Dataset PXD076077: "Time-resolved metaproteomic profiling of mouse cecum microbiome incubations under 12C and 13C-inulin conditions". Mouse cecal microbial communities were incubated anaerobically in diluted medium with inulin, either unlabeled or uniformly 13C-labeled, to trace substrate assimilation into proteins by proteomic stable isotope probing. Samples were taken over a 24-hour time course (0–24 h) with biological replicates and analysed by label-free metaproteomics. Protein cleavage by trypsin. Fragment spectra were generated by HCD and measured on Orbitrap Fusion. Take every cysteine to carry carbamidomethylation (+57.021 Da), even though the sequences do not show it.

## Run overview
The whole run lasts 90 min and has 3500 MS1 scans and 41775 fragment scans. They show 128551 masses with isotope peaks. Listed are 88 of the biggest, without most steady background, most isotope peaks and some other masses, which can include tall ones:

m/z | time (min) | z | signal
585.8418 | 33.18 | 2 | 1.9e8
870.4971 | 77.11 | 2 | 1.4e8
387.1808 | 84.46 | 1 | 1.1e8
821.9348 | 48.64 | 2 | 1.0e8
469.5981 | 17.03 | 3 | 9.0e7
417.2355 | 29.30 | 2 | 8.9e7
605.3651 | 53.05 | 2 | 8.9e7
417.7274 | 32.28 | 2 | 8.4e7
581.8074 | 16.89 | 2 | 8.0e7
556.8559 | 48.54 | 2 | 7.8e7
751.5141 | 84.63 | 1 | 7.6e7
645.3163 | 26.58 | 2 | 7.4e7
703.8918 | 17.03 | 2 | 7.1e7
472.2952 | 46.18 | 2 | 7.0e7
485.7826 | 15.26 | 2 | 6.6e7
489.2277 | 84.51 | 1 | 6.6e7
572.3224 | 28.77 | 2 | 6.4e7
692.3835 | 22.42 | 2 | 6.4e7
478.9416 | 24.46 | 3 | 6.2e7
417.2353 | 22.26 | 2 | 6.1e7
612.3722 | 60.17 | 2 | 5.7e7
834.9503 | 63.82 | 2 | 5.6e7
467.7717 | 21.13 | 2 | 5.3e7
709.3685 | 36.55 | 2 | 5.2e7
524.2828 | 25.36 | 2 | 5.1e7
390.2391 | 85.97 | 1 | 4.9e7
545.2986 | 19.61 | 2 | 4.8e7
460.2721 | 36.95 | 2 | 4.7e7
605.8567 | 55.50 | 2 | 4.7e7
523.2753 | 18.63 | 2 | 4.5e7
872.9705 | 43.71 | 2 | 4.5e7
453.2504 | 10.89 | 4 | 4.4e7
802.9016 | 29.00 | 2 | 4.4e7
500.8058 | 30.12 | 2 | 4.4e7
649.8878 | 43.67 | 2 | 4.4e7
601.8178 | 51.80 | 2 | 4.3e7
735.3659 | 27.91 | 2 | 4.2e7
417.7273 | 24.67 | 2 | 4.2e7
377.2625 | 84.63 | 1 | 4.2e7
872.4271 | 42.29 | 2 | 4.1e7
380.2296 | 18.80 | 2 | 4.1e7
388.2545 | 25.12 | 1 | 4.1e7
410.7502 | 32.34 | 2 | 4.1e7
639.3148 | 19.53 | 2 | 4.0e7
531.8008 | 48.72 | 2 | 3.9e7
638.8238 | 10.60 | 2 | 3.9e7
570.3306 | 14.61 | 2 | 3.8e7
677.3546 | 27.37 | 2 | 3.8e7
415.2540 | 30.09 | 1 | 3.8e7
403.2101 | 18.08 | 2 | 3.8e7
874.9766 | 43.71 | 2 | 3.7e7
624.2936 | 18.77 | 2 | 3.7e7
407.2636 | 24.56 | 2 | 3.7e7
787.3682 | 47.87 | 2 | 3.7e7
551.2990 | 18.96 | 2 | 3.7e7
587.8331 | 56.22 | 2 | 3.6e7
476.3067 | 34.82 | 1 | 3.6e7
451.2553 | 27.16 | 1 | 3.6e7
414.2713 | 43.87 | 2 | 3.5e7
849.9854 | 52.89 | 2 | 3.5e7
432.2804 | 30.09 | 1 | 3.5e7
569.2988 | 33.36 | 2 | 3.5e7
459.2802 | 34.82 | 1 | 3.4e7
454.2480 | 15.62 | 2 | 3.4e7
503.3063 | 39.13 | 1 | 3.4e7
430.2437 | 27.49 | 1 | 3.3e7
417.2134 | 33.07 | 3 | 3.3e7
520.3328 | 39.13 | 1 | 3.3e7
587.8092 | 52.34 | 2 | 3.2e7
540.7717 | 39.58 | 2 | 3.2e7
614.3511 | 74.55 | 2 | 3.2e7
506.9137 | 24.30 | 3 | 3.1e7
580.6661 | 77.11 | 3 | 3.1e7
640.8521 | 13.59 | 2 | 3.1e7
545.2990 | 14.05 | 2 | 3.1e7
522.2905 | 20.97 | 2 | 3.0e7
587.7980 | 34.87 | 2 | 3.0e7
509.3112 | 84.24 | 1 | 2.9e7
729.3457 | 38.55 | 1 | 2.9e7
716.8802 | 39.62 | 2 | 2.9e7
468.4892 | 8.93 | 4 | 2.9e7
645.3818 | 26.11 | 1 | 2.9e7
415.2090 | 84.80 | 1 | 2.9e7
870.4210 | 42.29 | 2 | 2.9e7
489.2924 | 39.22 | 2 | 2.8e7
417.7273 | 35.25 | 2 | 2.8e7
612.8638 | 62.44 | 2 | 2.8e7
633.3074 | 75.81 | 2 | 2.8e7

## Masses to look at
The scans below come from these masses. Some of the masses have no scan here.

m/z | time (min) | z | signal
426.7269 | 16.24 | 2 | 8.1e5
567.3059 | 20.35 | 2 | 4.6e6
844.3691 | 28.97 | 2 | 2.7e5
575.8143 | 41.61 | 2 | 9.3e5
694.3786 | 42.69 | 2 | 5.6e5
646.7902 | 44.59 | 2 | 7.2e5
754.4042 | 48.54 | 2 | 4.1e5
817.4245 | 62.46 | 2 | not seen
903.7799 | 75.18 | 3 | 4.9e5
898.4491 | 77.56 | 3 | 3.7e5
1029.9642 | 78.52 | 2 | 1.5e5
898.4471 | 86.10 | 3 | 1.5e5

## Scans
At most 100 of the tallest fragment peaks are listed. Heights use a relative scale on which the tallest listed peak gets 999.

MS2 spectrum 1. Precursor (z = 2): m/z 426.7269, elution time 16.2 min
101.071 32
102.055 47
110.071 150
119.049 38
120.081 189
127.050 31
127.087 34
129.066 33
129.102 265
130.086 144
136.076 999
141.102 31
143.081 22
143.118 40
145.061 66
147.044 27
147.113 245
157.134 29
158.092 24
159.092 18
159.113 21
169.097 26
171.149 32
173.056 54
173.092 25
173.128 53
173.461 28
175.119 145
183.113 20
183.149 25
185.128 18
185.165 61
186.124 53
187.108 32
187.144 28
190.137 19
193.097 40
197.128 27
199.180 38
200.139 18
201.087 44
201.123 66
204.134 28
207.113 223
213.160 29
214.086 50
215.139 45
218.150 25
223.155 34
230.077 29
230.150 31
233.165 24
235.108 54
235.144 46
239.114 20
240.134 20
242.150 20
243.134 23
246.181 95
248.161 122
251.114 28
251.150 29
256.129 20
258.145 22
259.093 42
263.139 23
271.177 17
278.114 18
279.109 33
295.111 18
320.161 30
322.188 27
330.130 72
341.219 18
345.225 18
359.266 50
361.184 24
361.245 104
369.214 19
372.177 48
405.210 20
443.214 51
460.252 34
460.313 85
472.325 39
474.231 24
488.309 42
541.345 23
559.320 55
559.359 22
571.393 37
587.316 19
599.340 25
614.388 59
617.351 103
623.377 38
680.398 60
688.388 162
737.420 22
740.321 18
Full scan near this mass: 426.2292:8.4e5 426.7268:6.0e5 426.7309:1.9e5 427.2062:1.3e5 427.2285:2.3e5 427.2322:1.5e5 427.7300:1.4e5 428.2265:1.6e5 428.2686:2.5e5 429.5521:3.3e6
First choice: DGGYVLTK (0.99)
Peak identities: y1-H2O+ = 129.102, y1-NH3+ = 130.086, immonium Y = 136.076, a2+ = 145.061, y1+ = 147.113, b2+ = 173.056, b3+ = 230.077, y2-H2O+ = 230.150, y2+ = 248.161, int GGY = 278.114, int GYV = 320.161, y3+ = 361.245, y7++ = 369.214, y4+ = 460.313, y5+ = 623.377, y6+ = 680.398, y7+ = 737.420

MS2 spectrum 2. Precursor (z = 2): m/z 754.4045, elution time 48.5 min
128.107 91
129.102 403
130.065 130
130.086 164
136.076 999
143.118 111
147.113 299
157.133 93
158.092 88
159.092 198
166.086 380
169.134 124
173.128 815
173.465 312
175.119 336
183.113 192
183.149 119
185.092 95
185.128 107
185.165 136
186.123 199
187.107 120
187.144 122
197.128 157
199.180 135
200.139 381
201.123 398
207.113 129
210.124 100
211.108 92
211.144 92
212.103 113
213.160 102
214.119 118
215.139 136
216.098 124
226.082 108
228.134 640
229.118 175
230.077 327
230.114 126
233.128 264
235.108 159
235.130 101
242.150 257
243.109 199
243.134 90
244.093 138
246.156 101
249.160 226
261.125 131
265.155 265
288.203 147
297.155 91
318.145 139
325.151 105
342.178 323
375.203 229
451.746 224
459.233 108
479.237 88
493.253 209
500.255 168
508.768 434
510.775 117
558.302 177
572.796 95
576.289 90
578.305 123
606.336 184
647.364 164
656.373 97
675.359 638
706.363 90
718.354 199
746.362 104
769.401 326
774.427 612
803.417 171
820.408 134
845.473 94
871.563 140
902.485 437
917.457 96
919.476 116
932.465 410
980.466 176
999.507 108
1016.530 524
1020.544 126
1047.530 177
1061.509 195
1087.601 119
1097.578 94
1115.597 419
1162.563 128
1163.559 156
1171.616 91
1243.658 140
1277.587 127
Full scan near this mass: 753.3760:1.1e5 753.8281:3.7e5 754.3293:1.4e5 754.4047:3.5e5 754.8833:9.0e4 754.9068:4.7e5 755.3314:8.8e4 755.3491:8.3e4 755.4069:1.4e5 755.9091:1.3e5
First choice: VPHGGGGIVQNVQVF (0.99)
Peak identities: y1+ = 166.086, a2+ = 169.134, b2+ = 197.128, int GGI = 228.134, y2+ = 265.155, int VQN = 342.178, y3-H2O+ = 375.203, b10++ = 451.746, b11-NH3++ = 500.255, b11++ = 508.768, b12++ = 558.302, a8+ = 647.364, b8+ = 675.359, b9+ = 774.427, b10+ = 902.485, b11-NH3+ = 999.507, b11+ = 1016.530, a12+ = 1087.601, b12-H2O+ = 1097.578, b12+ = 1115.597, b13+ = 1243.658

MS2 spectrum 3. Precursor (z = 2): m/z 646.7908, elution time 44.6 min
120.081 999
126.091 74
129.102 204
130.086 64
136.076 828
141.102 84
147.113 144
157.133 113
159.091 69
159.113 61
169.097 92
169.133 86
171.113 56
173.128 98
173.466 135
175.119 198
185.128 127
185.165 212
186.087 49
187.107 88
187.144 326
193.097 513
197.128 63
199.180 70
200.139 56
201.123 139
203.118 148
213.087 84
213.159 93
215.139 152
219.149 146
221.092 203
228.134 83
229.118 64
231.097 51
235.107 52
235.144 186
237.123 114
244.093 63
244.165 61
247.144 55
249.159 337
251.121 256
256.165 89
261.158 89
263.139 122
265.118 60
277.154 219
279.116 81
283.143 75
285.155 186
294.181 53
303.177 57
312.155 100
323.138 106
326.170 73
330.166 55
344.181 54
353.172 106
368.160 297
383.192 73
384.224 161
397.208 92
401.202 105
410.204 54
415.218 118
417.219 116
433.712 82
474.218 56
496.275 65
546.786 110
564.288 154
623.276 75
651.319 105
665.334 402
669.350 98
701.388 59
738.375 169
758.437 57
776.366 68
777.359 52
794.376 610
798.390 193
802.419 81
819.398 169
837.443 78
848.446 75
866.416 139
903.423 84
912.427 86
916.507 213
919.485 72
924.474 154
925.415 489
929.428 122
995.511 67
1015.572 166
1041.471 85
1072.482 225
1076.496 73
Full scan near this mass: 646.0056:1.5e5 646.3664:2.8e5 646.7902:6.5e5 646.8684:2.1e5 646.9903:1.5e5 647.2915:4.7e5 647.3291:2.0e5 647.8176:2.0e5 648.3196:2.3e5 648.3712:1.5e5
First choice: GYFMETFNQR (0.99)
Peak identities: immonium F = 120.081, immonium Y = 136.076, y1+ = 175.119, a2+ = 193.097, b2+ = 221.092, y2+ = 303.177, b3+ = 368.160, y3+ = 417.219, y4+ = 564.288, y5+ = 665.334, y6-H2O+ = 776.366, y6+ = 794.376, y7+ = 925.415, y8+ = 1072.482

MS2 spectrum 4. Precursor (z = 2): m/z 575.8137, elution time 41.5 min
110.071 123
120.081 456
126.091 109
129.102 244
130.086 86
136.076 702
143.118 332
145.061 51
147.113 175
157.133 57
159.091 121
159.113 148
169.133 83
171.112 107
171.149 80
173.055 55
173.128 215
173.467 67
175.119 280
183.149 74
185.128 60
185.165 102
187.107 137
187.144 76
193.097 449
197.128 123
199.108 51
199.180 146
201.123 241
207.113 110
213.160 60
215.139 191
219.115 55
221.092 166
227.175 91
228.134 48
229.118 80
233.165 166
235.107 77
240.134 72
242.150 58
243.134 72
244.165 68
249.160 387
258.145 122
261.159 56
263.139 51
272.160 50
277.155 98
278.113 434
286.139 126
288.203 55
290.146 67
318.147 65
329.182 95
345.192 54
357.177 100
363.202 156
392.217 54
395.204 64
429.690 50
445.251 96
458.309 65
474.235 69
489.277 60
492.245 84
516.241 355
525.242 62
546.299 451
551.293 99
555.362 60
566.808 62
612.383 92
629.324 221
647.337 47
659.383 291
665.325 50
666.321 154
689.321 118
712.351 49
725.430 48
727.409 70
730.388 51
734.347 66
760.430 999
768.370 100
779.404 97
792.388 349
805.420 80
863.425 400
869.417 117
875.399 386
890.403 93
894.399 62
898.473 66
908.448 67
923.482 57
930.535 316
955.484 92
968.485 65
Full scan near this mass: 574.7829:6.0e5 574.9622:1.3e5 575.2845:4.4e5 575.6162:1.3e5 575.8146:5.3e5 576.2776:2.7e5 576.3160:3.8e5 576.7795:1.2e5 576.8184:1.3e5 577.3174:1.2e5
First choice: GYGITLGNSLR (0.65) / GYGLTLGNSLR (0.35)
The sequence fits with Ile and with Leu.
Peak identities, assuming the first: immonium Y = 136.076, y1+ = 175.119, a2+ = 193.097, b2+ = 221.092, int GIT = 272.160, b3+ = 278.113, y2+ = 288.203, b5-H2O+ = 474.235, y4+ = 489.277, b5+ = 492.245, y5+ = 546.299, precursor-H2O++ = 566.808, y6+ = 659.383, y7+ = 760.430, b9+ = 863.425, y9+ = 930.535

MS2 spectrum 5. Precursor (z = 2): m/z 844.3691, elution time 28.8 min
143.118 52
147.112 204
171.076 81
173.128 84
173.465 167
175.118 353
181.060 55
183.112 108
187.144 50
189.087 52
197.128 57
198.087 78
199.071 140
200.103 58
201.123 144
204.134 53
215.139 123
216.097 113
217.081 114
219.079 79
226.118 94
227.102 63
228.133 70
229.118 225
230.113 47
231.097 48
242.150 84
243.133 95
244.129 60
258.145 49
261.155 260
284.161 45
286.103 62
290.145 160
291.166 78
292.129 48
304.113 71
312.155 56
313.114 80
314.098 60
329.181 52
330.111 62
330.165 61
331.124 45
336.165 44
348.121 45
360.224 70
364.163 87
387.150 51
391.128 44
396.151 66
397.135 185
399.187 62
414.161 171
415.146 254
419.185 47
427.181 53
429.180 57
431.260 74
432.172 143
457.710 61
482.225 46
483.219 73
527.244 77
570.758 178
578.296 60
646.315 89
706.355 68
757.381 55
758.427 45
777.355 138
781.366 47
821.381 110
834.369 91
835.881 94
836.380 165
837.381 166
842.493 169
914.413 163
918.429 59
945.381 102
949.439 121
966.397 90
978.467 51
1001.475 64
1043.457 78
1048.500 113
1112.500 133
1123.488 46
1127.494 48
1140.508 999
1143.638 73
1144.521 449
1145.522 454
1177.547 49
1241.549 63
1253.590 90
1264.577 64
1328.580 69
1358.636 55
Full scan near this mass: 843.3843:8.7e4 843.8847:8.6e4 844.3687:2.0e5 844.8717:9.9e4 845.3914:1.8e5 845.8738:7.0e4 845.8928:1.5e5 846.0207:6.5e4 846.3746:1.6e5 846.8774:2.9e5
First choice: LDMSEYQDQM[Oxidation]AVNK (0.99)
Peak identities: y1+ = 147.112, a2+ = 201.123, b2+ = 229.118, y2-NH3+ = 244.129, y2+ = 261.155, y3+ = 360.224, b4-H2O+ = 429.180, y4+ = 431.260, y5+ = 578.296, y6+ = 706.355, y7-CH4SO+ = 757.381, y7+ = 821.381, y8+ = 949.439, y9-CH4SO+ = 1048.500, y9+ = 1112.500, y10-CH4SO+ = 1177.547, y10+ = 1241.549, y11-CH4SO+ = 1264.577, y11+ = 1328.580
Probably mixed in: QSDTLPEHMNLEDR, 2+, precursor 842.88. Ions: y1+ = 175.118, b2+ = 216.097, y2+ = 290.145, b3+ = 331.124, y3+ = 419.185, b4+ = 432.172, y5+ = 646.315, y6+ = 777.355, y7+ = 914.413, y8+ = 1043.457, y9+ = 1140.508, y10+ = 1253.590

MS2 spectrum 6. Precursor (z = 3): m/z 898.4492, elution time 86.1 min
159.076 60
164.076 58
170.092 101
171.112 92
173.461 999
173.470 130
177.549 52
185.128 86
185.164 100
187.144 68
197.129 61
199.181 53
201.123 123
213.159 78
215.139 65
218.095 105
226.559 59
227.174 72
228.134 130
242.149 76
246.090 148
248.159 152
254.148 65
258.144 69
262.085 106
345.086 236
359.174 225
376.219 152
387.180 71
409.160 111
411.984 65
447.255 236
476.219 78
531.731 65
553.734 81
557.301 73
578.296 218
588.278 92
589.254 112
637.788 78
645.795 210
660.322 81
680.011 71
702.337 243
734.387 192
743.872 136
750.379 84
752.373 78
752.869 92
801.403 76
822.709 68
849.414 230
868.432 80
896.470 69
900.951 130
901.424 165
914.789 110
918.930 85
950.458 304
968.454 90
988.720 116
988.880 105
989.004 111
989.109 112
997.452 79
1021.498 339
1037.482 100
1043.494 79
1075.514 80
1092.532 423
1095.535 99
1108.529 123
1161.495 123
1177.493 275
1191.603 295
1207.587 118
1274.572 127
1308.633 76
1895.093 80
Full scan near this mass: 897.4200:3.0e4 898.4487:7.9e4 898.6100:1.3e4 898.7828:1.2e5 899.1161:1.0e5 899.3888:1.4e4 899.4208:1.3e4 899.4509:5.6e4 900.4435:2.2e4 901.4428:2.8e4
First choice: NMITGAAQM[Oxidation]DGAILVVAATDGVMAQTK (0.98)
Peak identities: a2+ = 218.095, int GAI = 242.149, b2+ = 246.090, y2+ = 248.159, b3+ = 359.174, y3+ = 376.219, y4+ = 447.255, y5+ = 578.296, b6+ = 588.278, y7+ = 734.387, y8+ = 849.414, y9+ = 950.458, y10+ = 1021.498, y11-NH3+ = 1075.514, y11+ = 1092.532, b12+ = 1177.493, y12+ = 1191.603

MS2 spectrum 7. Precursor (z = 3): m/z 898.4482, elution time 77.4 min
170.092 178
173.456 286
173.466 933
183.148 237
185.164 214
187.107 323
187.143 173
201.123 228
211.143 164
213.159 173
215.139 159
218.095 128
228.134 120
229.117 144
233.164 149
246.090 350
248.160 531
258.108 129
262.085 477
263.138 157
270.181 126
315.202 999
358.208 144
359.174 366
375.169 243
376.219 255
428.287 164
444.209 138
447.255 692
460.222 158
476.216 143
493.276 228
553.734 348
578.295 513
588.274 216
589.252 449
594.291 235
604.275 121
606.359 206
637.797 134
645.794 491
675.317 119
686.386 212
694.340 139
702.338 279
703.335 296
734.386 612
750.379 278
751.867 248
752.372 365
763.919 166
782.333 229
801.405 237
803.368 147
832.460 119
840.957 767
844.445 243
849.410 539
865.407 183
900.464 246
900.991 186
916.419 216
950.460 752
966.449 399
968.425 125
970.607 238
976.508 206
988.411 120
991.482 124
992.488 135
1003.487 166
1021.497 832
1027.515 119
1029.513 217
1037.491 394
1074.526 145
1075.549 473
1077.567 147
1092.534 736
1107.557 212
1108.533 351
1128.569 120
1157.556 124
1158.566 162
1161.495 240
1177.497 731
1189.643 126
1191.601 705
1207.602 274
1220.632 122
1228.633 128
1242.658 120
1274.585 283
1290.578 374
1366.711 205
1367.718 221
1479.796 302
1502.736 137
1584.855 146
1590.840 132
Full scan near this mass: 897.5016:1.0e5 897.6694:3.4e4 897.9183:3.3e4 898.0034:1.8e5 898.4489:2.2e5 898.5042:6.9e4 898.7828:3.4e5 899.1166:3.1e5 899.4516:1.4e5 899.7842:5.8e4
The same precursor as scan 6, but 9 min earlier. A modification may sit on another residue here, which would move the fragments between the two sites. The peaks in common include scan 6's y4+, y5+, y7+, y8+, y9+, y10+, y11+ and y12+.
First choice: NM[Oxidation]ITGAAQMDGAILVVAATDGVMAQTK (0.99)
Peak identities: y2+ = 248.160, b2+ = 262.085, int VVA = 270.181, y3-H2O+ = 358.208, int GVMA = 359.174, b3+ = 375.169, y3+ = 376.219, y4+ = 447.255, b4+ = 476.216, y5+ = 578.295, b6+ = 604.275, b7+ = 675.317, y7+ = 734.386, b8+ = 803.368, y8+ = 849.410, y9+ = 950.460, y10-H2O+ = 1003.487, y10+ = 1021.497, y11-H2O+ = 1074.526, y11+ = 1092.534, b12+ = 1177.497, y12+ = 1191.601, b13+ = 1290.578, b15+ = 1502.736

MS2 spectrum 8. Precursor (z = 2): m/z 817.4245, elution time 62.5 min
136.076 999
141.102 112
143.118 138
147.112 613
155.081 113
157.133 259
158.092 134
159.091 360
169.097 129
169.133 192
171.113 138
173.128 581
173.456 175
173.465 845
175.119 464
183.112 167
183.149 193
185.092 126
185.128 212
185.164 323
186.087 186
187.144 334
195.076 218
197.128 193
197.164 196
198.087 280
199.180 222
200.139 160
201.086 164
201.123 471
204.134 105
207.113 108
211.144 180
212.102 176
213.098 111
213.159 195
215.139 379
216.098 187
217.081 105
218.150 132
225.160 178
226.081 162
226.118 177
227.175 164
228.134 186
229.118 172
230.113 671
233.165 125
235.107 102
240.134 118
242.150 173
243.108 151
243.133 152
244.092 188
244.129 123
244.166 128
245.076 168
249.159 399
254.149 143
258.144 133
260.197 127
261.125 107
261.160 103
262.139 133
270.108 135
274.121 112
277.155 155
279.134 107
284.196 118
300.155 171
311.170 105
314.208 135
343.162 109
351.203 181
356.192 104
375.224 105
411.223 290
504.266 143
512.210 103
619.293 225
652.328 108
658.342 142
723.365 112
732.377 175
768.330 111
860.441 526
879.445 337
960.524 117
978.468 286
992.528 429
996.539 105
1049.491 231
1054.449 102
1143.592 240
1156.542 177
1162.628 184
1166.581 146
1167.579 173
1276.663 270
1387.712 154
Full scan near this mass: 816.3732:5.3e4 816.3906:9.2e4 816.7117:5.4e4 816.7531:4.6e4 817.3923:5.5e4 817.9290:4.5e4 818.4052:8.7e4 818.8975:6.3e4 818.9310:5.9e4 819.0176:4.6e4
First choice: TQQNGIIFIDEIDK (0.99)
Peak identities: y1+ = 147.112, b2-H2O+ = 212.102, b2+ = 230.113, y2-H2O+ = 244.129, y2+ = 262.139, y3+ = 375.224, y4+ = 504.266, b5-NH3+ = 512.210, y5+ = 619.293, y6+ = 732.377, y7+ = 879.445, y8+ = 992.528, y10+ = 1162.628, y12-NH3+ = 1387.712

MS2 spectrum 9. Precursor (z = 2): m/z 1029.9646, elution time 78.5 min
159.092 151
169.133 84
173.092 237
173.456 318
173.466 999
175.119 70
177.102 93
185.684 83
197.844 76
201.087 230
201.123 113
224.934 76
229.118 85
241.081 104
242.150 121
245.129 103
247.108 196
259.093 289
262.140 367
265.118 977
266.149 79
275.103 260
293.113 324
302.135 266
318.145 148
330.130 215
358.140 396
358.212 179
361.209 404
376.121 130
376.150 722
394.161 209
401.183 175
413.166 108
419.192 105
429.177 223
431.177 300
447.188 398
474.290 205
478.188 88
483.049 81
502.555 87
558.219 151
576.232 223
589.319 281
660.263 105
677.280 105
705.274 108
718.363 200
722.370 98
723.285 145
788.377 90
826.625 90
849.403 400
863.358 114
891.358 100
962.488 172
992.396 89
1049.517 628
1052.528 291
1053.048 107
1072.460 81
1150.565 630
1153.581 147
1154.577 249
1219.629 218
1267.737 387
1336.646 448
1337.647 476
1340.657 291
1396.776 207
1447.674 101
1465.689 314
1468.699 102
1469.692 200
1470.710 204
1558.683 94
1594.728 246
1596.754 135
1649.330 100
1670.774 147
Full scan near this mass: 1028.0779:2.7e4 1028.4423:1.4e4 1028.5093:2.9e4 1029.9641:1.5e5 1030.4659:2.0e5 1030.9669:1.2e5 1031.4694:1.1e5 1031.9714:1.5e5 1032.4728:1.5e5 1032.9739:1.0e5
First choice: EYTAEEWTSLMEDIVDK (0.99)
Peak identities: immonium W = 159.092, int TA = 173.092, int AE = 201.087, int SL = 201.123, int DI = 229.118, int EE-H2O = 241.081, int EE = 259.093, y2+ = 262.140, a2+ = 265.118, b2-H2O+ = 275.103, b2+ = 293.113, int TAE = 302.135, int AEE = 330.130, y3+ = 361.209, int MED = 376.121, b3-H2O+ = 376.150, b3+ = 394.161, int TAEE = 431.177, b4-H2O+ = 447.188, y4+ = 474.290, b5-H2O+ = 576.232, y5+ = 589.319, b6-H2O+ = 705.274, y6+ = 718.363, b6+ = 723.285, y7+ = 849.403, b7-H2O+ = 891.358, y8+ = 962.488, b8-H2O+ = 992.396, y9+ = 1049.517, y10+ = 1150.565, y11+ = 1336.646, y11+ M+1 = 1337.647, y12-H2O+ = 1447.674, y12+ = 1465.689, y13+ = 1594.728

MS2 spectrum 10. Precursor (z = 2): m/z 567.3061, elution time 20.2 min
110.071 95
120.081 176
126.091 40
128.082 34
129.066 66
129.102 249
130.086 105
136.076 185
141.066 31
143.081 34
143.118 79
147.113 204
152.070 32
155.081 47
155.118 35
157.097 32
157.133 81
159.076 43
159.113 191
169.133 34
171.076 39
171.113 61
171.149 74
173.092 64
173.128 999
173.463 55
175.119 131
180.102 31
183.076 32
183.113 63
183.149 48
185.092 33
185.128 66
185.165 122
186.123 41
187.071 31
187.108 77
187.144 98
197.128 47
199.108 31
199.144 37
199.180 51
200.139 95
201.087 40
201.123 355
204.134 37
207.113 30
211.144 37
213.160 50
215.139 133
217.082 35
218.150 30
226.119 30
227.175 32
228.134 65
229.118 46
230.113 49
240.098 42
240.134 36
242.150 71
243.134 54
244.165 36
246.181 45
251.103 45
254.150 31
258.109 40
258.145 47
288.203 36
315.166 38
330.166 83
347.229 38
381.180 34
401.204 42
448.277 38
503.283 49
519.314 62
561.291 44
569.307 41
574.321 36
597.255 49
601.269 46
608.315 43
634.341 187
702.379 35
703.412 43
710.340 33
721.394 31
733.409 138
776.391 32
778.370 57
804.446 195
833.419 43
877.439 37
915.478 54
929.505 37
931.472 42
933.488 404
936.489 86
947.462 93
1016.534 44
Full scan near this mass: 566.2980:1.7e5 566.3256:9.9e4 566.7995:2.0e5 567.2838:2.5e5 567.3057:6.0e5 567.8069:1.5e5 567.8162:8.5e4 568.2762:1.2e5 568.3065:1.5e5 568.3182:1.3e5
First choice: SIEAVDATTVK (0.99)
Peak identities: y1-H2O+ = 129.102, y1-NH3+ = 130.086, y1+ = 147.113, a2+ = 173.128, b2-H2O+ = 183.113, b2+ = 201.123, y2+ = 246.181, b3+ = 330.166, y3+ = 347.229, b4+ = 401.204, y4+ = 448.277, y5+ = 519.314, y6+ = 634.341, y7+ = 733.409, y8+ = 804.446, y9-H2O+ = 915.478, y9+ = 933.488

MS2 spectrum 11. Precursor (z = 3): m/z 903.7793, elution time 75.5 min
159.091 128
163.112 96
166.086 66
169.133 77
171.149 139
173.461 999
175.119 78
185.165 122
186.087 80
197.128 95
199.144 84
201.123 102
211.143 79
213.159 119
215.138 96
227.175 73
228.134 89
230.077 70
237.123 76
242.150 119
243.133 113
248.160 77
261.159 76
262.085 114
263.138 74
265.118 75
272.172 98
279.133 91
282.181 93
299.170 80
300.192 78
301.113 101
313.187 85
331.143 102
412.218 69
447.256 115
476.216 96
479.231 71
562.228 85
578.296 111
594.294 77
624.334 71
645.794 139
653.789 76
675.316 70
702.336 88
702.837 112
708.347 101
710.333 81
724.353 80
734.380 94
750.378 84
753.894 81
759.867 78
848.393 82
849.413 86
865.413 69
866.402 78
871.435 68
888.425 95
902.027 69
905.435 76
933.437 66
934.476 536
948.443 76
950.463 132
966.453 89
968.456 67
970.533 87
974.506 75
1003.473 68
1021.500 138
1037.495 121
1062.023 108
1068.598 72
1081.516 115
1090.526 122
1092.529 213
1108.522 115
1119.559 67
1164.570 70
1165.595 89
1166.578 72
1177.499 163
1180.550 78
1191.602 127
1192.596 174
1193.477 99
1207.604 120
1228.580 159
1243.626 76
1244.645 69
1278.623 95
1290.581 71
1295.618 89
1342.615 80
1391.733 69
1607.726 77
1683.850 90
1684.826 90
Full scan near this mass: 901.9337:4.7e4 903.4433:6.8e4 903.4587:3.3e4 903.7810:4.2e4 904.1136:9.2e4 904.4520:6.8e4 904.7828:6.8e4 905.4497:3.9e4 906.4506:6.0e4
Against scan 6, the neutral mass is about 15.99 Da heavier. The peaks in common include that scan's b12+, y2+ and y4+. Moved by the same mass: scan 6's b2+ to 262.085, y5+ to 594.294, y7+ to 750.378, y8+ to 865.413, y9+ to 966.453.
First choice: NM[Oxidation]ITGAAQMDGAILVVAATDGVM[Oxidation]AQTK (0.75) / NM[Oxidation]ITGAAQM[Oxidation]DGAILVVAATDGVMAQTK (0.25)
The fragments leave the site open.
Peak identities, assuming the first: y2+ = 248.160, b2+ = 262.085, b4-CH4SO+ = 412.218, y4+ = 447.256, b4+ = 476.216, y5+ = 594.294, b7+ = 675.316, y7+ = 750.378, y8-NH3+ = 848.393, y8+ = 865.413, y9-H2O+ = 948.443, y9+ = 966.453, y10+ = 1037.495, y11-H2O+ = 1090.526, y11+ = 1108.522, b12+ = 1177.499, y12+ = 1207.604, b13+ = 1290.581
Probably mixed in: VVTYNFM[Oxidation]PIFDWTR, 2+, precursor 902.94. Ions: y1+ = 175.119, b2+ = 199.144, b3+ = 300.192, y7+ = 934.476, b8+ = 968.456, y8+ = 1081.516, y9+ = 1228.580, y10+ = 1342.615

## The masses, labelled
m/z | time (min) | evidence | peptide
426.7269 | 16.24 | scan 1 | DGGYVLTK
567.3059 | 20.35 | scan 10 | SIEAVDATTVK
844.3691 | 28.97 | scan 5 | LDMSEYQDQM[Oxidation]AVNK
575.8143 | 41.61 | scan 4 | GYGITLGNSLR (I or L uncertain)
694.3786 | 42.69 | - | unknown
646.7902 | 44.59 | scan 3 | GYFMETFNQR
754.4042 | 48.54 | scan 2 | VPHGGGGIVQNVQVF
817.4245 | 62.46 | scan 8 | TQQNGIIFIDEIDK
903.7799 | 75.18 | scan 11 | NM[Oxidation]ITGAAQMDGAILVVAATDGVM[Oxidation]AQTK (site uncertain)
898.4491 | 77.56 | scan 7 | NM[Oxidation]ITGAAQMDGAILVVAATDGVMAQTK
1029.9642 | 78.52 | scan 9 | EYTAEEWTSLMEDIVDK
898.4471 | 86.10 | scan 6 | NMITGAAQM[Oxidation]DGAILVVAATDGVMAQTK